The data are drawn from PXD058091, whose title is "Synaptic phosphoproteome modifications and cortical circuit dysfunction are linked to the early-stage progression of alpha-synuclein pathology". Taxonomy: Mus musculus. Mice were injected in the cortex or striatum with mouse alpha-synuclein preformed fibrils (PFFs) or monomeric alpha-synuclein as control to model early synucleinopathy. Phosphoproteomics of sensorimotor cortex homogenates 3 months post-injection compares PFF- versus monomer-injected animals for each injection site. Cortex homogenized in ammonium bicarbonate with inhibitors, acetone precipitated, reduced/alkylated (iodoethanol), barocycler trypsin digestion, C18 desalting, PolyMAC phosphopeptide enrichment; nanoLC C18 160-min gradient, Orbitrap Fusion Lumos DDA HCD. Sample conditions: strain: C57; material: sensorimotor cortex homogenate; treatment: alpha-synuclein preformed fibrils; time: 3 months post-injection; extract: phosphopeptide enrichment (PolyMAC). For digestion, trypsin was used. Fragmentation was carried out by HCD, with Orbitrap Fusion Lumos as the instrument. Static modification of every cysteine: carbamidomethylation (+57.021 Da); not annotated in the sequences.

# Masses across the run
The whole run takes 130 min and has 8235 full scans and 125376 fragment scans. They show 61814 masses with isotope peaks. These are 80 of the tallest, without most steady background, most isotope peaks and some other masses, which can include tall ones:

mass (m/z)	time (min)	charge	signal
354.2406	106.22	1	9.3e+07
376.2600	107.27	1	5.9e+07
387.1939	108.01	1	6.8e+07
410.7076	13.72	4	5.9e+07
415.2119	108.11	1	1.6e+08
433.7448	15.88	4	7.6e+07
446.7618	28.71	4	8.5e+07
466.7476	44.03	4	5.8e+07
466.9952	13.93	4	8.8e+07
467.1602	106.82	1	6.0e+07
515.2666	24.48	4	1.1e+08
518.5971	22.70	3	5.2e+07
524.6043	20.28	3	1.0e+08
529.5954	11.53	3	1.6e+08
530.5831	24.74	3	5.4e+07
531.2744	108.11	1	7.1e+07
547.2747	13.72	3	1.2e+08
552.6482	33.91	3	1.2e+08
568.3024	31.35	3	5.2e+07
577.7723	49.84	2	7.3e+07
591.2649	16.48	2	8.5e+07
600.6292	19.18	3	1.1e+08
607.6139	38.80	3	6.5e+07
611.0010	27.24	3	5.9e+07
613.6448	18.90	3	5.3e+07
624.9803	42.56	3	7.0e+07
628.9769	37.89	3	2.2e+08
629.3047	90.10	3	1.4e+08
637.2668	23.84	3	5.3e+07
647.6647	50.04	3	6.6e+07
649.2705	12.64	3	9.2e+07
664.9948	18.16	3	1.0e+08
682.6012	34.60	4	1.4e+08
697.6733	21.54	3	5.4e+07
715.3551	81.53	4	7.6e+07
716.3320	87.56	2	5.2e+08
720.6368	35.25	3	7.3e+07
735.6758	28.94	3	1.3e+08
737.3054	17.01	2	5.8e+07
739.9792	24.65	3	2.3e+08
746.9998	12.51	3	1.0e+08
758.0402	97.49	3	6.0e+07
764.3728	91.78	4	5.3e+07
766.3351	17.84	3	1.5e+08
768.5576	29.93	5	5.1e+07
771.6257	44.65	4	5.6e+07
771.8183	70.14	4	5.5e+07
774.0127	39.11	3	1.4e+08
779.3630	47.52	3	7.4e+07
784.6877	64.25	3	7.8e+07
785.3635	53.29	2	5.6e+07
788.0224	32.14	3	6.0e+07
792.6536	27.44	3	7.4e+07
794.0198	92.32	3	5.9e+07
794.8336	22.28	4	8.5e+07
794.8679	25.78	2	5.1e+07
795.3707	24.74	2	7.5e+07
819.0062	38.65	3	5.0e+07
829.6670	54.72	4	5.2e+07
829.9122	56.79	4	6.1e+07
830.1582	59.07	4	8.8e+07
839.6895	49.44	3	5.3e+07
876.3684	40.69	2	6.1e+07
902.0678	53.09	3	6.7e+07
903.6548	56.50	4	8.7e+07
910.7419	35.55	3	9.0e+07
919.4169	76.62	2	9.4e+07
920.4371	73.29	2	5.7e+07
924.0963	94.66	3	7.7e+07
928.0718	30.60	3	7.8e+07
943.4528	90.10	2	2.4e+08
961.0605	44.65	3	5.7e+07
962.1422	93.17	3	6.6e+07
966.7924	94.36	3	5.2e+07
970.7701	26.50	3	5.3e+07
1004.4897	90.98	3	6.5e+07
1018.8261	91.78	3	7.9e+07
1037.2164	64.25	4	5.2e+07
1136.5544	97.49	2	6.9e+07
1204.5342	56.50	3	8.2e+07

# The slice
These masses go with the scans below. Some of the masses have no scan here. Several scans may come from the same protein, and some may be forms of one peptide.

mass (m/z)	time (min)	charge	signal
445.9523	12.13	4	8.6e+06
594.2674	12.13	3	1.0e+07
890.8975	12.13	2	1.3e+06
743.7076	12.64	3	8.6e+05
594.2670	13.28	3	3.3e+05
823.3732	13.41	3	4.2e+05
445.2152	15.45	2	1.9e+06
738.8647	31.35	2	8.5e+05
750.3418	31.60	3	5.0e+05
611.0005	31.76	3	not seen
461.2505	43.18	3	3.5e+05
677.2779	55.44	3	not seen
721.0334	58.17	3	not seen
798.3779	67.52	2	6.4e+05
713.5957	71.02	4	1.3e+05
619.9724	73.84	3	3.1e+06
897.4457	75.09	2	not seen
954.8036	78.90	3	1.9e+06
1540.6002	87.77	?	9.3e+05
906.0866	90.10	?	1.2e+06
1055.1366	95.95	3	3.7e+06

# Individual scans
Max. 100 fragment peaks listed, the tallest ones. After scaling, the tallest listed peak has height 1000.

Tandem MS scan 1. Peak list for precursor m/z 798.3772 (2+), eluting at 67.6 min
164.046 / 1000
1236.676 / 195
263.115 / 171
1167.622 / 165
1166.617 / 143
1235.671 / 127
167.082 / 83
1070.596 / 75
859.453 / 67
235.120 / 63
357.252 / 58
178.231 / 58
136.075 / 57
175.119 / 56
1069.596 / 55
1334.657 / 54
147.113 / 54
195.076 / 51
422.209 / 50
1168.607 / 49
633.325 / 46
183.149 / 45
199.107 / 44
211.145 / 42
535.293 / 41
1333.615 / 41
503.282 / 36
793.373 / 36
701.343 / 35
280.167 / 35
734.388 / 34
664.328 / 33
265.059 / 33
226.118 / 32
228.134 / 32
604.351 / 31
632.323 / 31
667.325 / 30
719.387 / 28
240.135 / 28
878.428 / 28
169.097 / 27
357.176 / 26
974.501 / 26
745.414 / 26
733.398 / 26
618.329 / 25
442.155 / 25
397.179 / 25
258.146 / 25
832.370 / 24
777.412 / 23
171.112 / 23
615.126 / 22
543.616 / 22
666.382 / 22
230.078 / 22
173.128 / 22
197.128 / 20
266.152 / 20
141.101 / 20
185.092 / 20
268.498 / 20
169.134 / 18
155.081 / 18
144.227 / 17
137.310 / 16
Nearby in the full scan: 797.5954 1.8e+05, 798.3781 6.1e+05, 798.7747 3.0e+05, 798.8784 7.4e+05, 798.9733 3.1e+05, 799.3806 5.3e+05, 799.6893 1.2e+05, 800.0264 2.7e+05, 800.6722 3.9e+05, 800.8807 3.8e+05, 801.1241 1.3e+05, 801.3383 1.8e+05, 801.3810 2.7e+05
Candidate: LPEEFNMAEIM[+15.9949]QK (tentative) or LPEEFNMAELM[+15.9949]QK (tentative)
These differ only by I and L, which have the same mass.
Protein: Dynein axonemal heavy chain 11 (Dnah11, E9Q7N9)
Assigned peaks for the leading candidate: 147.11: y1, 422.21: y3, 535.29: y4, 211.15: b2, 258.15: y2-NH3, 183.15: a2

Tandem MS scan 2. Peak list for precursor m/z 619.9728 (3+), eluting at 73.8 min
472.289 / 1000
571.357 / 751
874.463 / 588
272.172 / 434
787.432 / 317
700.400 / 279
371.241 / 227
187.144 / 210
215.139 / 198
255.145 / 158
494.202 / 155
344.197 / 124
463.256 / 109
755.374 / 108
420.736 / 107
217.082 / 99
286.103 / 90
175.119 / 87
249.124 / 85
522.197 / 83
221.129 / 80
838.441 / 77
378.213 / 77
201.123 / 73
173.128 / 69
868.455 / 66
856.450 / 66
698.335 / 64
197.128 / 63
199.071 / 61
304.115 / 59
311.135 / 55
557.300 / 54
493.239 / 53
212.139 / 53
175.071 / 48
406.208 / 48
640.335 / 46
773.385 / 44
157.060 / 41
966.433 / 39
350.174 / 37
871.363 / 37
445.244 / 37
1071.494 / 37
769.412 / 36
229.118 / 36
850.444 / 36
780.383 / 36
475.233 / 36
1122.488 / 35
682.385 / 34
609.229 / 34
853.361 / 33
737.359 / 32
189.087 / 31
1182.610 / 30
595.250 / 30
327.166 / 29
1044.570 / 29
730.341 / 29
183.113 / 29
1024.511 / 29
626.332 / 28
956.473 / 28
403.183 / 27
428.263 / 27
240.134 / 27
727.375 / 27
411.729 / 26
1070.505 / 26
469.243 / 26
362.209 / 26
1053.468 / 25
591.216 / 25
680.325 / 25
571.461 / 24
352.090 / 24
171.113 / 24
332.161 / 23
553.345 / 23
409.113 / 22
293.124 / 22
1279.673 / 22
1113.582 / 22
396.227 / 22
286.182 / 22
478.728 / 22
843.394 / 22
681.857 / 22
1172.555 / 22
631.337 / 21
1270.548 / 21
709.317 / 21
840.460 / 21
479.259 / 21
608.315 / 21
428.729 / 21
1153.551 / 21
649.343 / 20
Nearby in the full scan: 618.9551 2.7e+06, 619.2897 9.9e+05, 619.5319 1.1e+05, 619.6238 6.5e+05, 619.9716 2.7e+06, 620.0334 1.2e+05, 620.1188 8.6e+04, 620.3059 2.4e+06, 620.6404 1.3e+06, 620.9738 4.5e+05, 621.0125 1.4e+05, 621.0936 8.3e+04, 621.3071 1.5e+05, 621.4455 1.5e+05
Candidate: ITFTPSS[+79.9663]GISSEVTVPR (fair) or ITFTPS[+79.9663]SGISSEVTVPR (speculative)
Too few site-determining ions to place the modification firmly.
Protein: Tenascin-R (Tnr, Q8BYI9)
Assigned peaks for the leading candidate: 175.12: y1, 272.17: y2, 371.24: y3, 472.29: y4, 571.36: y5, 286.18: y5++, 700.40: y6, 787.43: y7, 874.46: y8, 1044.57: y10, 698.34: y13++, 215.14: b2, 362.21: b3, 463.26: b4, 871.36: b8, 255.15: y2-NH3, 553.35: y5-H2O, 682.39: y6-H2O, 856.45: y8-H2O, 428.73: y8-H2O++, 1113.58: y11-H3PO4, 557.30: y11-H3PO4++, 649.34: y13-H3PO4++, 197.13: b2-H2O, 344.20: b3-H2O, 445.24: b4-H2O, 773.39: b8-H3PO4, 966.43: b9-H2O, 1053.47: b10-H2O, 187.14: a2, 157.06: internal-SS-H2O, 171.11: internal-GI, 173.13: internal-IS-CO, 175.07: internal-SS, 183.11: internal-IS-H2O, 189.09: internal-SE-CO, 199.07: internal-SE-H2O, 201.12: internal-IS, 217.08: internal-SE, 221.13: internal-TF-CO, 229.12: internal-EV, 249.12: internal-TF, 286.10: internal-SSE-H2O, 304.12: internal-SSE, 332.16: internal-TFT-H2O, 350.17: internal-TFT, 352.09: internal-PSS[+79.9663], 403.18: internal-SSEV, 409.11: internal-PSS[+79.9663]G, 522.20: internal-PSS[+79.9663]GI, 609.23: internal-PSS[+79.9663]GIS

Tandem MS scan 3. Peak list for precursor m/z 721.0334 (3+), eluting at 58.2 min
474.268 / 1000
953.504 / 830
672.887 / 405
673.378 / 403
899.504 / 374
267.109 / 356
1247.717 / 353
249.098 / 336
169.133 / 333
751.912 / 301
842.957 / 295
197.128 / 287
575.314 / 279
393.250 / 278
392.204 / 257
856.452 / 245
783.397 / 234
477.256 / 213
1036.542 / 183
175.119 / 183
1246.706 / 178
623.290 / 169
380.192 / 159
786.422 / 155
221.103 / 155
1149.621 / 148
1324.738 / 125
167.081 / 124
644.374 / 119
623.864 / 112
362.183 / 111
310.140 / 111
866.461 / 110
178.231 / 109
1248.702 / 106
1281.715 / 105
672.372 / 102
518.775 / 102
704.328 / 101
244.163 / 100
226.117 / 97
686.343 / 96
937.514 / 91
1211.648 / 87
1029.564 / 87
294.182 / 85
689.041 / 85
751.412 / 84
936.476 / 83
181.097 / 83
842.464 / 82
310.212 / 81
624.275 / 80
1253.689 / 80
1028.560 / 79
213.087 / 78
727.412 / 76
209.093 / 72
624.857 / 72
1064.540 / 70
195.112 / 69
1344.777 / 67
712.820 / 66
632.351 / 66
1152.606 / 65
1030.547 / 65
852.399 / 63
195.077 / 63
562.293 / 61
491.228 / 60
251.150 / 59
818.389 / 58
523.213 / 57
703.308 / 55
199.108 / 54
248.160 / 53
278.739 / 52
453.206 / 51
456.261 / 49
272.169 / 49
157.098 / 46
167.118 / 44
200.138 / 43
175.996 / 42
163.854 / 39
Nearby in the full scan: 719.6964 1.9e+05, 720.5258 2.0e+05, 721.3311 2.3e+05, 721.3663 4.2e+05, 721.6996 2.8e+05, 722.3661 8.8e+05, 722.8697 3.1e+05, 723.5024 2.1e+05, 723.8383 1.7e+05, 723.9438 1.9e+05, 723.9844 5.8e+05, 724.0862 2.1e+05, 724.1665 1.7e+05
Candidate: EHLLS[+79.9663]PPRSPALPPDPTTR (fair) or EHLLSPPRS[+79.9663]PALPPDPTTR (speculative)
Too few site-determining ions to place the modification firmly.
Protein: Protein shisa-7 (Shisa7, Q8C3Q5)
Assigned peaks for the leading candidate: 175.12: y1, 474.27: y4, 686.34: y6, 783.40: y7, 392.20: y7++, 751.41: y14++, 267.11: b2, 380.19: b3, 456.26: y4-H2O, 842.46: y16-H3PO4++, 249.10: b2-H2O, 362.18: b3-H2O, 562.29: b5-H3PO4, 310.14: internal-PPD, 491.23: internal-LLS[+79.9663]P

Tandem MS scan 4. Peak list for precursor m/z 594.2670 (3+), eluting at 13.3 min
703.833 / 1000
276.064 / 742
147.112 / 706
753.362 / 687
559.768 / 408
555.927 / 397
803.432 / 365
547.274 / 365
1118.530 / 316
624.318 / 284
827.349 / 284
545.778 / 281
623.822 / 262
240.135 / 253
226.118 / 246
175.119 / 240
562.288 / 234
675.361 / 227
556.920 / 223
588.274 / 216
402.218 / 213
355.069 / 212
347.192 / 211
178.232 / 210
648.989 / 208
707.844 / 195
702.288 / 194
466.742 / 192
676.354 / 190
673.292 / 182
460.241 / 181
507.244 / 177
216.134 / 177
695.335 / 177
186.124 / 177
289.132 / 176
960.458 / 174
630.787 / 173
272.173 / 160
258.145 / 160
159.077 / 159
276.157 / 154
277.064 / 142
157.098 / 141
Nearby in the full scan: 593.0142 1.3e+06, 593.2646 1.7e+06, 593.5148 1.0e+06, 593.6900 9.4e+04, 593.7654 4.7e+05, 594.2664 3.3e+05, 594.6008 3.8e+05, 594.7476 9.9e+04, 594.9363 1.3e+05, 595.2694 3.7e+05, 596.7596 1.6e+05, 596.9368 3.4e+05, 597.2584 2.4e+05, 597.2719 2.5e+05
Candidate: DCVCKGEEGAKAEAEK (firm)
Protein: Metallothionein-3 (Mt3, P28184)
Assigned peaks: 147.11: y1, 276.16: y2, 347.19: y3, 547.27: y5, 675.36: y6, 803.43: y8, 402.22: y8++, 466.74: y9++, 1118.53: y11, 559.77: y11++, 623.82: y12++, 703.83: y13++, 753.36: y14++, 555.93: y15+++, 276.06: b2, 258.15: y2-H2O, 588.27: precursor-H2O+++, 186.12: internal-KG, 289.13: internal-CK, 624.32: y12++ isotope

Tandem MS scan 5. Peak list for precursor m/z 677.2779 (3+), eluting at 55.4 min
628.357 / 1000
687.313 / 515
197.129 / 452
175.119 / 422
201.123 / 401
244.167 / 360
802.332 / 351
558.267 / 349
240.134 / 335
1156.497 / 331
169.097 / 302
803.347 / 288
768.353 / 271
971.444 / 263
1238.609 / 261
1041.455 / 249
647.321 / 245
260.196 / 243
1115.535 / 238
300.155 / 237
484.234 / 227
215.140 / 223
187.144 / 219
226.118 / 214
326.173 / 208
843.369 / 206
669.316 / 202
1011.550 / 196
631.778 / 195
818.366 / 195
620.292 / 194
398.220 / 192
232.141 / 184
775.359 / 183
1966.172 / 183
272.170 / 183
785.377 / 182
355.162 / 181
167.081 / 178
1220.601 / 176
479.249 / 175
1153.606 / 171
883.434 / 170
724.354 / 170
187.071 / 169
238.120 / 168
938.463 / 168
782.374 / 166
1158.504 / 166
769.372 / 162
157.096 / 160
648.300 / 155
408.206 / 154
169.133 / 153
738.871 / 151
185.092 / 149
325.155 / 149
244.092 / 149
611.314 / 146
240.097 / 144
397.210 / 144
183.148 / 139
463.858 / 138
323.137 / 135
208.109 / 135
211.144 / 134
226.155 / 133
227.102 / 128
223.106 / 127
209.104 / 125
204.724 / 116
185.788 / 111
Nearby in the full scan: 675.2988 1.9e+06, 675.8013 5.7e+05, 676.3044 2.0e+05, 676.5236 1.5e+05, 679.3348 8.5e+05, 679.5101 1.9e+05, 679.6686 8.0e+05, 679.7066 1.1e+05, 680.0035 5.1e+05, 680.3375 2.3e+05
Candidate: AHGAFYQDGS[+79.9663]LDEYYGR isolated at M+1 (firm)
Protein: Immunoglobulin-like domain-containing receptor 2 (Ildr2, B5TVM2)
Assigned peaks: 175.12: y1, 232.14: y2, 558.27: y4, 687.31: y5, 802.33: y6, 209.10: b2, 484.23: b5, 775.36: b7, 1041.46: y9-H3PO4, 1156.50: y10-H3PO4

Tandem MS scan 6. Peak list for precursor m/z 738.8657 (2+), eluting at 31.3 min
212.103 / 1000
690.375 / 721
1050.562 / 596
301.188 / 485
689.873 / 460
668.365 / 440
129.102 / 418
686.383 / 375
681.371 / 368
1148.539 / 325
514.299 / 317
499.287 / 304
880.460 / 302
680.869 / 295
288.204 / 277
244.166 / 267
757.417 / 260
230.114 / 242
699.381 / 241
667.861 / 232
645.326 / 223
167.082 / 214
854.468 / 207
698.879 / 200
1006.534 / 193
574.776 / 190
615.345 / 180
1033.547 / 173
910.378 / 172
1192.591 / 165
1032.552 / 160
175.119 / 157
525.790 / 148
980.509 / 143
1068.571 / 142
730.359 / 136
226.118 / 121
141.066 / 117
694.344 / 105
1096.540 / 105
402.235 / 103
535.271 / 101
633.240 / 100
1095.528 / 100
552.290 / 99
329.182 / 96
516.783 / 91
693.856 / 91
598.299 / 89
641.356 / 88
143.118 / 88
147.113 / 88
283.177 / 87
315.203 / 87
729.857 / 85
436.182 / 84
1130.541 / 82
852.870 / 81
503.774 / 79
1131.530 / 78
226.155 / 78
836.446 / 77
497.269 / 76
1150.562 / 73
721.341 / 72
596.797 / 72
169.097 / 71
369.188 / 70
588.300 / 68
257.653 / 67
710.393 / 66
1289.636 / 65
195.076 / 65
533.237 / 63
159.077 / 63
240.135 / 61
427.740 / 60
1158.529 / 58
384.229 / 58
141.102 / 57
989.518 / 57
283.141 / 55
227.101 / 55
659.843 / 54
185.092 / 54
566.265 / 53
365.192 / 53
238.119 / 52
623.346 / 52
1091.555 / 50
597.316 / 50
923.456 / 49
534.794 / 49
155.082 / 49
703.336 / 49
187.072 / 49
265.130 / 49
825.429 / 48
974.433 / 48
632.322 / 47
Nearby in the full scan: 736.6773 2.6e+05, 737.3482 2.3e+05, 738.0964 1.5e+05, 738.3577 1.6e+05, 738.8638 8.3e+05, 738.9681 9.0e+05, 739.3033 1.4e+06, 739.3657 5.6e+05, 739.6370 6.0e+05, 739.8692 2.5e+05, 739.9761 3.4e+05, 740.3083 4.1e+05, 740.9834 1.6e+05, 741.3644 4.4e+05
Candidate: GTAVPQRTS[+79.9663]PTGPK (fair) or GTAVPQRT[+79.9663]SPTGPK (speculative)
Too few site-determining ions to place the modification firmly.
Protein: Microtubule-associated protein RP/EB family member 3 (Mapre3, Q6PER3)
Assigned peaks for the leading candidate: 147.11: y1, 244.17: y2, 301.19: y3, 402.24: y4, 499.29: y5, 1148.54: y10, 574.78: y10++, 159.08: b2, 230.11: b3, 329.18: b4, 710.39: b7, 129.10: y1-H2O, 226.16: y2-H2O, 283.18: y3-H2O, 384.23: y4-H2O, 1050.56: y10-H3PO4, 1130.54: y10-H2O, 1131.53: y10-NH3, 525.79: y10-H3PO4++, 566.27: y10-NH3++, 141.07: b2-H2O, 212.10: b3-H2O, 880.46: b9-H3PO4, 1158.53: b11-H2O, 689.87: precursor-H3PO4++, 729.86: precursor-H2O++, 690.38: precursor-H3PO4++ isotope, 730.36: precursor-H2O++ isotope

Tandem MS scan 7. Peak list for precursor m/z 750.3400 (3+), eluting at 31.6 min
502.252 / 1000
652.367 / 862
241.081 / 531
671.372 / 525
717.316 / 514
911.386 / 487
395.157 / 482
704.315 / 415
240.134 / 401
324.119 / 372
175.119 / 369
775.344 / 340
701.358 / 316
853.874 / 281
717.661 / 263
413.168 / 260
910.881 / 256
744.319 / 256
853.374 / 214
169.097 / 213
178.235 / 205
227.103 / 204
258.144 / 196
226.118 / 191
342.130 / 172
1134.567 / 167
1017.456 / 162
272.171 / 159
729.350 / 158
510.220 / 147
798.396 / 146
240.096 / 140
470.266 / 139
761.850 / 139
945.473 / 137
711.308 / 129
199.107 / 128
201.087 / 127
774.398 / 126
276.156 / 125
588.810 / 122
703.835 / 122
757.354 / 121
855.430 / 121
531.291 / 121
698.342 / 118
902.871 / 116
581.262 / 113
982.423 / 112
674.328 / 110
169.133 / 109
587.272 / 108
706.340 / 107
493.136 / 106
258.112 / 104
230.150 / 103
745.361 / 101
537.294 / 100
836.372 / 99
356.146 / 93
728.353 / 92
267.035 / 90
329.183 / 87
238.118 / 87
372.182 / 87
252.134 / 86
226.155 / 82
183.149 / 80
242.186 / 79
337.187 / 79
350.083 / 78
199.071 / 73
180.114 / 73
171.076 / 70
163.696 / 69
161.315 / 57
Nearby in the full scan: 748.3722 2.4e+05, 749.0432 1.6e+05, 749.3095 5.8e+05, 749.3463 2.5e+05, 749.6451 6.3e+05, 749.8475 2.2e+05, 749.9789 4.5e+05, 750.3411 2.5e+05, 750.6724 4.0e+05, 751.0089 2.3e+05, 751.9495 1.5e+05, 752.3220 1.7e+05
Candidate: [+42.0106]-SELNTKT[+79.9663]PPAANQASDPEEK (good)
Protein: Purkinje cell protein 4-like protein 1 (Pcp4l1, Q6W8Q3)
Assigned peaks: 276.16: y2, 502.25: y4, 704.32: y6, 775.34: y7, 1017.46: y9, 372.18: b3, 587.27: b5, 581.26: b10++, 258.14: y2-H2O, 757.35: y7-H2O, 241.08: b2-H2O, 698.34: b6-NH3, 798.40: b7-H3PO4, 1134.57: b11-H3PO4, 240.13: internal-PAA, 324.12: internal-DPE-H2O, 329.18: internal-LNT, 337.19: internal-PPAA, 342.13: internal-DPE, 356.15: internal-PEE

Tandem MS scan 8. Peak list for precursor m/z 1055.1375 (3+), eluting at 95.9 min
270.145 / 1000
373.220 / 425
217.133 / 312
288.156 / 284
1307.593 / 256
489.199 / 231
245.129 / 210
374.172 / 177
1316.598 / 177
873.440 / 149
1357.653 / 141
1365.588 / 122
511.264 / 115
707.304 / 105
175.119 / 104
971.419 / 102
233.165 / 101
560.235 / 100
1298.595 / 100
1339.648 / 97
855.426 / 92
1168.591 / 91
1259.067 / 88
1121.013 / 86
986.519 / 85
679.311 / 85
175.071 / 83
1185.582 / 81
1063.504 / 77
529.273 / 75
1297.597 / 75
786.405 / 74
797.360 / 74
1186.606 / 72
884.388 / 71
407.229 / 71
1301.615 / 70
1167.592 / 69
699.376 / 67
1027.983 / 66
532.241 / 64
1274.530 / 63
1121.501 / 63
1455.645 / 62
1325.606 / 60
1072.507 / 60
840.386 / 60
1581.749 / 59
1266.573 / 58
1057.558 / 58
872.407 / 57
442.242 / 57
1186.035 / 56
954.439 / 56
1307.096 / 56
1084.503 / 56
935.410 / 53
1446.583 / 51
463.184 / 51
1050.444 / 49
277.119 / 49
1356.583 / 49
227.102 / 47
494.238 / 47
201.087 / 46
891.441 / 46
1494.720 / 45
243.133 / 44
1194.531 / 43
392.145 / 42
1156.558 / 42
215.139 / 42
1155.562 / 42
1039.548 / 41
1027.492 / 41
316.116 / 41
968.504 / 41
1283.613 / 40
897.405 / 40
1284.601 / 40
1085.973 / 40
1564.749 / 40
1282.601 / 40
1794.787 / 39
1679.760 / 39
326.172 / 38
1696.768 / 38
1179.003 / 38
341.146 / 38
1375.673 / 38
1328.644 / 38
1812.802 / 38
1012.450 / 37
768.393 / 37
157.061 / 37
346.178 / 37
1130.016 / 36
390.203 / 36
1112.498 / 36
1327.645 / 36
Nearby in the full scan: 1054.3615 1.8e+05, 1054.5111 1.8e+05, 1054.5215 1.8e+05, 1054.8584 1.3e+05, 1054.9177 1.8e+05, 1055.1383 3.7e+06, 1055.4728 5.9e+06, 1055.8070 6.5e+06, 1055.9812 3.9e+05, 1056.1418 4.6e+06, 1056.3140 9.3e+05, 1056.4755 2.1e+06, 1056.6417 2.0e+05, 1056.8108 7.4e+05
Candidate: SSLFPFEDAFLDDSHGDQALSSGLSS[+79.9663]PTR (good)
Protein: Cytoplasmic polyadenylation element-binding protein 3 (Cpeb3, Q7TN99)
Assigned peaks: 175.12: y1, 373.22: y3, 797.36: y7, 884.39: y8, 971.42: y9, 1084.50: y10, 1155.56: y11, 1283.61: y12, 1455.65: y14, 1679.76: y16, 840.39: y16++, 1794.79: y17, 1121.01: y21++, 175.07: b2, 288.16: b3, 442.24: y4-H3PO4, 529.27: y5-H3PO4, 699.38: y7-H3PO4, 786.41: y8-H3PO4, 873.44: y9-H3PO4, 986.52: y10-H3PO4, 1057.56: y11-H3PO4, 1266.57: y12-NH3, 1357.65: y14-H3PO4, 1494.72: y15-H3PO4, 1581.75: y16-H3PO4, 1696.77: y17-H3PO4, 1112.50: y21-NH3++, 1356.58: y25-NH3++, 157.06: b2-H2O, 270.15: b3-H2O, 217.13: internal-FP-CO, 245.13: internal-FP, 277.12: internal-FE, 316.12: internal-EDA, 374.17: internal-PFE, 392.15: internal-FED, 463.18: internal-FEDA, 489.20: internal-PFED, 560.24: internal-PFEDA, 707.30: internal-PFEDAF, 1156.56: y11 isotope

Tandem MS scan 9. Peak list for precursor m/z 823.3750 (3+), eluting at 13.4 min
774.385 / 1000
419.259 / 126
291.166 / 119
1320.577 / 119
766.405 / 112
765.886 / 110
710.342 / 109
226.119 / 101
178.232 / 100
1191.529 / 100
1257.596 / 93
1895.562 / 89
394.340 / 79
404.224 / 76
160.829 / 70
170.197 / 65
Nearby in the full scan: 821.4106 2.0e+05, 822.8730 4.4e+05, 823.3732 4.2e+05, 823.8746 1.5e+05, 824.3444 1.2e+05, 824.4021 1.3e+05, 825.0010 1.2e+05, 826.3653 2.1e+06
Candidate: no peptide assigned

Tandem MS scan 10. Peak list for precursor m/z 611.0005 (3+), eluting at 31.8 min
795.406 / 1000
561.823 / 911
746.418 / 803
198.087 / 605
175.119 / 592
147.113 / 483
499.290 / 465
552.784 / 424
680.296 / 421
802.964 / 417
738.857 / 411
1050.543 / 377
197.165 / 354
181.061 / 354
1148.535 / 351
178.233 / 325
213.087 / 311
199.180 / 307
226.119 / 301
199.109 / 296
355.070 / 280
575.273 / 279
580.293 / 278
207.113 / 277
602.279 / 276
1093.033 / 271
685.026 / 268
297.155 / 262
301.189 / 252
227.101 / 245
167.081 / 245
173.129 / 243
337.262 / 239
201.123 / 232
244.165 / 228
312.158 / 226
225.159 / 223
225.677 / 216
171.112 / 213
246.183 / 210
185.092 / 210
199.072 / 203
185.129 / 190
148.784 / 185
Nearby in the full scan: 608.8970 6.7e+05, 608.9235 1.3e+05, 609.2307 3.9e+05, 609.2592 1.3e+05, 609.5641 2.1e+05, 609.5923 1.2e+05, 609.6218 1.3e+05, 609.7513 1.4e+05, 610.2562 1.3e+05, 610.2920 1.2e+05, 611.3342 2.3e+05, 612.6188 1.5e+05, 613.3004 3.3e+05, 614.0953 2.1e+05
Candidate: KLIGTAVPQRTS[+79.9663]PTGPK (good) or KLIGTAVPQRT[+79.9663]SPTGPK (speculative)
Too few site-determining ions to place the modification firmly.
Protein: Microtubule-associated protein RP/EB family member 3 (Mapre3, Q6PER3)
Assigned peaks for the leading candidate: 147.11: y1, 244.17: y2, 301.19: y3, 499.29: y5, 1148.54: y10, 738.86: y14++, 795.41: y15++, 746.42: y15-H3PO4++, 802.96: y16-H3PO4++, 225.16: b2-NH3, 337.26: b3-H2O

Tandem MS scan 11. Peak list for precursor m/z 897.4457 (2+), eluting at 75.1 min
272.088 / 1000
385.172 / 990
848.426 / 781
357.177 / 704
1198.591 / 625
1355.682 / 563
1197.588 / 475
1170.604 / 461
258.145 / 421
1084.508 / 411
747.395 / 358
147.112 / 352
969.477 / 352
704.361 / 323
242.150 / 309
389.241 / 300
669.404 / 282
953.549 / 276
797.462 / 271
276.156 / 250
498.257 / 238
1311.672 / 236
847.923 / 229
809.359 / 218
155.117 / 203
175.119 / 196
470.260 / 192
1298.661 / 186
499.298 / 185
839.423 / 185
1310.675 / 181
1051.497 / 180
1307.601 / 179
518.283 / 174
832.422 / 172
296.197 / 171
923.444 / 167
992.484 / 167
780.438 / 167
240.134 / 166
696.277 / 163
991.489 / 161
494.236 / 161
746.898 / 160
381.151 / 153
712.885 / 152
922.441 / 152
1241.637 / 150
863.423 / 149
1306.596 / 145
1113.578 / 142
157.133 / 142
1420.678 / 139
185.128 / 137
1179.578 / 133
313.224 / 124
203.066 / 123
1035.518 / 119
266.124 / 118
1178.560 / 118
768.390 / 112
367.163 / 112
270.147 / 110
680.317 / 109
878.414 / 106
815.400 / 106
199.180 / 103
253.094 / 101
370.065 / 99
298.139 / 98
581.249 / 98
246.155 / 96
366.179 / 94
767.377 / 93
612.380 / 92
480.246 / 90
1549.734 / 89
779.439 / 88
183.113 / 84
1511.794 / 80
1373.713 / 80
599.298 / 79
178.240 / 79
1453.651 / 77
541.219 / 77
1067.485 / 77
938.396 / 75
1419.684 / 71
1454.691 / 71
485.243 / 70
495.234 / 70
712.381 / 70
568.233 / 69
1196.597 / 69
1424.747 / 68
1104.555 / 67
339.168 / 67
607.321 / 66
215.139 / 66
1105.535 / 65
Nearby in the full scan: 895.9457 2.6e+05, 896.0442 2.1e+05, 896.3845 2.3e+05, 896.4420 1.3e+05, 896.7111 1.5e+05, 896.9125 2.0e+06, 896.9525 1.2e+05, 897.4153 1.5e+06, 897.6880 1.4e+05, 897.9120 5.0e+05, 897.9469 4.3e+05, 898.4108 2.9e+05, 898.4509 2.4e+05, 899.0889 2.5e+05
Candidate: ALGVGGAGCGVQGLAS[+79.9663]LAR (firm)
Protein: F-box only protein 41 (Fbxo41, Q6NS60)
Assigned peaks: 175.12: y1, 246.16: y2, 767.38: y7, 1453.65: y15, 185.13: b2, 242.15: b3, 1084.51: b13, 1197.59: b14, 499.30: y5-H3PO4, 612.38: y6-H3PO4, 669.40: y7-H3PO4, 797.46: y8-H3PO4, 878.41: y8-NH3, 953.55: y10-H3PO4, 1113.58: y11-H3PO4, 1170.60: y12-H3PO4, 1241.64: y13-H3PO4, 1298.66: y14-H3PO4, 1355.68: y15-H3PO4, 1511.79: y17-H3PO4, 1067.49: b13-NH3, 1179.58: b14-H2O, 157.13: a2, 1198.59: b14 isotope

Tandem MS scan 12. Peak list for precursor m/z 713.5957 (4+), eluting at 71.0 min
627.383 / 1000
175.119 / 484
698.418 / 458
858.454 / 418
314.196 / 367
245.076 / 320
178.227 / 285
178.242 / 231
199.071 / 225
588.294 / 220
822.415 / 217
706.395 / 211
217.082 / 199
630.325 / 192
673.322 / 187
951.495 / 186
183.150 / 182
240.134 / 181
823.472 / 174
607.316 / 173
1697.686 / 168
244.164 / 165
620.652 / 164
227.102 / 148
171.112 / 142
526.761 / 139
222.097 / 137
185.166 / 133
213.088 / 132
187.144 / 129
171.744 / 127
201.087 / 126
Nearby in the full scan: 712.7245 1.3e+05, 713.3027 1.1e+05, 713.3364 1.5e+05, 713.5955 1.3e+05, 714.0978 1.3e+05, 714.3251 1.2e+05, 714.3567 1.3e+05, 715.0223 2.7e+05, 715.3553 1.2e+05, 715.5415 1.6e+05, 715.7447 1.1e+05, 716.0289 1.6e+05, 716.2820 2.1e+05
Candidate: IVEHQVLMKTVCGT[+79.9663]PGYCAPEILR (fair) or IVEHQVLMKT[+79.9663]VCGTPGYCAPEILR (speculative)
Too few site-determining ions to place the modification firmly.
Protein: Calcium/calmodulin-dependent protein kinase type IV (Camk4, P08414)
Assigned peaks for the leading candidate: 175.12: y1, 627.38: y5, 314.20: y5++, 698.42: y6, 858.45: y7, 588.29: y10++, 240.13: b4++, 607.32: b5, 706.40: b6, 185.17: a2, 227.10: internal-PE

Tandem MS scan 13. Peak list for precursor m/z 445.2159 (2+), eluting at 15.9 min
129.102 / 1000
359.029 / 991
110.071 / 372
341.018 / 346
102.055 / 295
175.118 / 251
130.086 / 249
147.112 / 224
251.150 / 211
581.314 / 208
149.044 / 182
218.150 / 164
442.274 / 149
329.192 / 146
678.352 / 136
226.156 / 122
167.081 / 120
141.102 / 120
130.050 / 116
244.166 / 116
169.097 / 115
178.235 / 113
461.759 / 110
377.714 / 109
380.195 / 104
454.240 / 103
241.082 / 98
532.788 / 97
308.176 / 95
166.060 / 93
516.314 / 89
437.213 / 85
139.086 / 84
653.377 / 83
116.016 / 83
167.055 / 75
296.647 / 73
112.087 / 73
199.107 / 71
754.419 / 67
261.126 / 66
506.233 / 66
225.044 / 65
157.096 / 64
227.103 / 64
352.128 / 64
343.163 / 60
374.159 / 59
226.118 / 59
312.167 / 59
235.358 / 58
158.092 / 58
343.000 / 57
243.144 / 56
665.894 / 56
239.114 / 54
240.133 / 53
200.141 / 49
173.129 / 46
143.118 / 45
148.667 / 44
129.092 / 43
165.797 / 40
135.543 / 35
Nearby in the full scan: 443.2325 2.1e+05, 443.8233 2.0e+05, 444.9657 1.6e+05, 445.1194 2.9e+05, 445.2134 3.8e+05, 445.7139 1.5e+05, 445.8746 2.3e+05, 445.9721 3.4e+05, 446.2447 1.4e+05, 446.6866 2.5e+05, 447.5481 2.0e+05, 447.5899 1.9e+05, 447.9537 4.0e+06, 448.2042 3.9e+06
Candidate: unknown
A peptide near this m/z would explain some peaks: IHEGCEEPATHNALAK (4+, m/z 444.96): 147.11: y1, 218.15: y2, 251.15: b2, 380.20: b3, 437.21: b4, 516.31: y5, 653.38: y6, 754.42: y7

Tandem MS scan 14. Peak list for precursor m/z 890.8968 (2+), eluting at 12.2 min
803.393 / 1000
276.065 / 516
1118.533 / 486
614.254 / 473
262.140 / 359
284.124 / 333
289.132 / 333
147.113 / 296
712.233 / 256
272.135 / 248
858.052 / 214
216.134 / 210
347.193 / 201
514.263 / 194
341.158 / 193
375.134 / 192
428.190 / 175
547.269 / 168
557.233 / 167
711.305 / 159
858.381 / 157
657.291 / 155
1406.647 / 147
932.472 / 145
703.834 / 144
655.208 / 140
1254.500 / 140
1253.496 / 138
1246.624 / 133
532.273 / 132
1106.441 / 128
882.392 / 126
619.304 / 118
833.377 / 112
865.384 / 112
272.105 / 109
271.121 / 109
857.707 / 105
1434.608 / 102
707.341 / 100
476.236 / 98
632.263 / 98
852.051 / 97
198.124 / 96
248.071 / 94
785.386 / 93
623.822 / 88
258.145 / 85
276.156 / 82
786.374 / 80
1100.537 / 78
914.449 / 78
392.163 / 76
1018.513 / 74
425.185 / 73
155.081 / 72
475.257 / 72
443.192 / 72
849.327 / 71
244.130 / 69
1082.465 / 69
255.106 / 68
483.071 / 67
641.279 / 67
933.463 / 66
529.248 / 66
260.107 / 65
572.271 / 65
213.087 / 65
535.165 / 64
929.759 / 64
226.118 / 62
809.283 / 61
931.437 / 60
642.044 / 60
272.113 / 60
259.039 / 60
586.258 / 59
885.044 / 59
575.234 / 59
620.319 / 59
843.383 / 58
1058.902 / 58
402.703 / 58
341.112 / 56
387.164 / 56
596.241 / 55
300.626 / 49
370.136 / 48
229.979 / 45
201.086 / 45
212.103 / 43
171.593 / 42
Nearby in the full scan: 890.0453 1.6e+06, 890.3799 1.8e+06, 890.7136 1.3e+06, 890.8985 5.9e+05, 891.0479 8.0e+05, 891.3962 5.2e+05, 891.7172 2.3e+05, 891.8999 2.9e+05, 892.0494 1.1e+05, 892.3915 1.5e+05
The same neutral mass as scan 4, in a different charge state. The peaks in common include scan 4's b2, y1, y2, y3, y5, y11, y12++ and y13++.
Candidate: DCVCKGEEGAKAEAEK (firm)
Protein: Metallothionein-3 (Mt3, P28184)
Assigned peaks: 147.11: y1, 276.16: y2, 347.19: y3, 476.24: y4, 547.27: y5, 932.47: y9, 1118.53: y11, 1246.62: y12, 623.82: y12++, 1406.65: y13, 703.83: y13++, 833.38: y15++, 276.07: b2, 375.13: b3, 535.17: b4, 849.33: b7, 1106.44: b10, 1434.61: b13, 258.15: y2-H2O, 914.45: y9-H2O, 1100.54: y11-H2O, 248.07: a2, 882.39: precursor-NH3++

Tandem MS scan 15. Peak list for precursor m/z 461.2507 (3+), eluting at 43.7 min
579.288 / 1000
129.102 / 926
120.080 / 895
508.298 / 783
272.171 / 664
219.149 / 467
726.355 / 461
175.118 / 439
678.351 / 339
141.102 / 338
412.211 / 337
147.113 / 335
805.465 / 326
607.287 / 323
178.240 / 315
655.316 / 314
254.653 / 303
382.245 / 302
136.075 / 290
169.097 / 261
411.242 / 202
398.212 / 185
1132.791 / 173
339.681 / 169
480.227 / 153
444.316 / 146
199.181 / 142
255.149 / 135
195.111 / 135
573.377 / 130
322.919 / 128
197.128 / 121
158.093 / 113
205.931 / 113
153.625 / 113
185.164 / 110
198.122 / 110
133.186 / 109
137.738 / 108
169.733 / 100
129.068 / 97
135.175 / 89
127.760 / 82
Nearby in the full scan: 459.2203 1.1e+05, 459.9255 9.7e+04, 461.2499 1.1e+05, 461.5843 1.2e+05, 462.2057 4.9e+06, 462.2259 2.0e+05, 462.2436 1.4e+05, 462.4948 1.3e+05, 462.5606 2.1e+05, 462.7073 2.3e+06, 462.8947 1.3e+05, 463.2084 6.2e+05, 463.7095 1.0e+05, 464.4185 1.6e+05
Candidate: KLGT[+79.9663]PPSLPHVR (good)
Protein: Ubiquitin carboxyl-terminal hydrolase 33 (Usp33, Q8R5K2)
Assigned peaks: 175.12: y1, 411.24: y3, 508.30: y4, 254.65: y4++, 805.47: y7, 158.09: y1-NH3, 141.10: b3-H2O++, 382.25: b4-H3PO4

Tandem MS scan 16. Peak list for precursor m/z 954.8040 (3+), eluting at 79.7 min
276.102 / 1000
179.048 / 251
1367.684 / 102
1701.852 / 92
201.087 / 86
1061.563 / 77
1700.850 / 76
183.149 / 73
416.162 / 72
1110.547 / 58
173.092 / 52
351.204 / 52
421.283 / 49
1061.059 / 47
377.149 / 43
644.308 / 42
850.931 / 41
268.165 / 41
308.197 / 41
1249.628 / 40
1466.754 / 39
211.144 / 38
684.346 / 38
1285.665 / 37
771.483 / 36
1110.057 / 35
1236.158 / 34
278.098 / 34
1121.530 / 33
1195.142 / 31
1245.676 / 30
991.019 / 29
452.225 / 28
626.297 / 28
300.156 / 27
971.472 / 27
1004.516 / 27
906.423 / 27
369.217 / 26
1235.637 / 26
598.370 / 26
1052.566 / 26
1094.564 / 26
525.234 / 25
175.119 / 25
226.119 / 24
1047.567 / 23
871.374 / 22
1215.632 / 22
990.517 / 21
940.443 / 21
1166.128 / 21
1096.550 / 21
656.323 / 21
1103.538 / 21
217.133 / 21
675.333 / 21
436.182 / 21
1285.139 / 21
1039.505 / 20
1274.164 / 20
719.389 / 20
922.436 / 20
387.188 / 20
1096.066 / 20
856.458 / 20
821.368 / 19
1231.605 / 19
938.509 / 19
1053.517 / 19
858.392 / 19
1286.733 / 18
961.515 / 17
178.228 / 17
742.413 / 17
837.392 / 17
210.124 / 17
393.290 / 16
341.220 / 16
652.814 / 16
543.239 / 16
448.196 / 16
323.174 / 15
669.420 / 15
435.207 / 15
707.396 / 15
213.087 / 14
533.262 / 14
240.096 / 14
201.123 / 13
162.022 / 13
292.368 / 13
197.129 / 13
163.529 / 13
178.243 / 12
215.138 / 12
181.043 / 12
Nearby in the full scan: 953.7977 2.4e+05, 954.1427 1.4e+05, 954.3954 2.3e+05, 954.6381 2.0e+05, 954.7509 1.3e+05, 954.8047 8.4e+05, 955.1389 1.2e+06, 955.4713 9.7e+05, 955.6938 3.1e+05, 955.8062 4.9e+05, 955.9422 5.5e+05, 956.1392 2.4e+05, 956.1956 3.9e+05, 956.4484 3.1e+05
Candidate: AEVSSSIYFHKPRES[+79.9663]PPLLPLGTPC (firm)
Protein: G-protein coupled receptor 37-like 1 (Gpr37l1, Q99JG2)
Assigned peaks: 179.05: y1, 276.10: y2, 377.15: y3, 644.31: y6, 201.09: b2, 300.16: b3, 387.19: b4, 837.39: b8, 1121.53: b10, 1249.63: b11, 1053.52: b18++, 1110.06: b19++, 416.16: y4-H2O, 626.30: y6-H2O, 543.24: b6-H2O, 656.32: b7-H2O, 1231.61: b11-H2O, 1700.85: b15-H3PO4, 850.93: b15-H3PO4++, 1004.52: b18-H3PO4++, 1061.06: b19-H3PO4++, 1166.13: b21-H3PO4++, 1285.14: b23-H2O++, 173.09: a2, 183.15: internal-PL-CO, 201.12: internal-SI, 211.14: internal-PL, 268.17: internal-PLG, 308.20: internal-PPL, 421.28: internal-PPLL, 448.20: internal-YFH, 1061.56: b19-H3PO4++ isotope, 1701.85: b15-H3PO4 isotope

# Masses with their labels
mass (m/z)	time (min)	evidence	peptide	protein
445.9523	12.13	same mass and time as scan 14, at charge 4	DCVCKGEEGAKAEAEK	Mt3
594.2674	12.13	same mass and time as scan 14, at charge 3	DCVCKGEEGAKAEAEK	Mt3
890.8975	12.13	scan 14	DCVCKGEEGAKAEAEK	Mt3
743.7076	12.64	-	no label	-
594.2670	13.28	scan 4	DCVCKGEEGAKAEAEK	Mt3
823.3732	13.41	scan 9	no label	-
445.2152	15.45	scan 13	no label	-
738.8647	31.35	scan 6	GTAVPQRTS[+79.9663]PTGPK (site uncertain)	Mapre3
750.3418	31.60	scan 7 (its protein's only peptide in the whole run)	[+42.0106]-SELNTKT[+79.9663]PPAANQASDPEEK	Pcp4l1 (rests on one peptide)
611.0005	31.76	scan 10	KLIGTAVPQRTS[+79.9663]PTGPK (site uncertain)	Mapre3
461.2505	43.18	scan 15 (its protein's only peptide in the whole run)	KLGT[+79.9663]PPSLPHVR	Usp33 (rests on one peptide)
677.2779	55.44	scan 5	AHGAFYQDGS[+79.9663]LDEYYGR isolated at M+1	Ildr2
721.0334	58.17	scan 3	EHLLS[+79.9663]PPRSPALPPDPTTR (site uncertain)	Shisa7
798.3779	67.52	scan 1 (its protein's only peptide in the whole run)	LPEEFNMAEIM[+15.9949]QK (I or L uncertain)	Dnah11 (rests on one peptide)
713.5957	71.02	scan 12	IVEHQVLMKTVCGT[+79.9663]PGYCAPEILR (site uncertain)	Camk4
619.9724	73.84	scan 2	ITFTPSS[+79.9663]GISSEVTVPR (site uncertain)	Tnr
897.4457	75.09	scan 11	ALGVGGAGCGVQGLAS[+79.9663]LAR	Fbxo41
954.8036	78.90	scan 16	AEVSSSIYFHKPRES[+79.9663]PPLLPLGTPC	Gpr37l1
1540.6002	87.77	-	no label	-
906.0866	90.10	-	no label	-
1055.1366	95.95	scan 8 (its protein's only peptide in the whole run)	SSLFPFEDAFLDDSHGDQALSSGLSS[+79.9663]PTR	Cpeb3 (rests on one peptide)

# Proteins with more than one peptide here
- Scans 6 and 10: 2 peptides of Microtubule-associated protein RP/EB family member 3 (Mapre3, Q6PER3). These scans cover residues 151-167 of its 281 residues.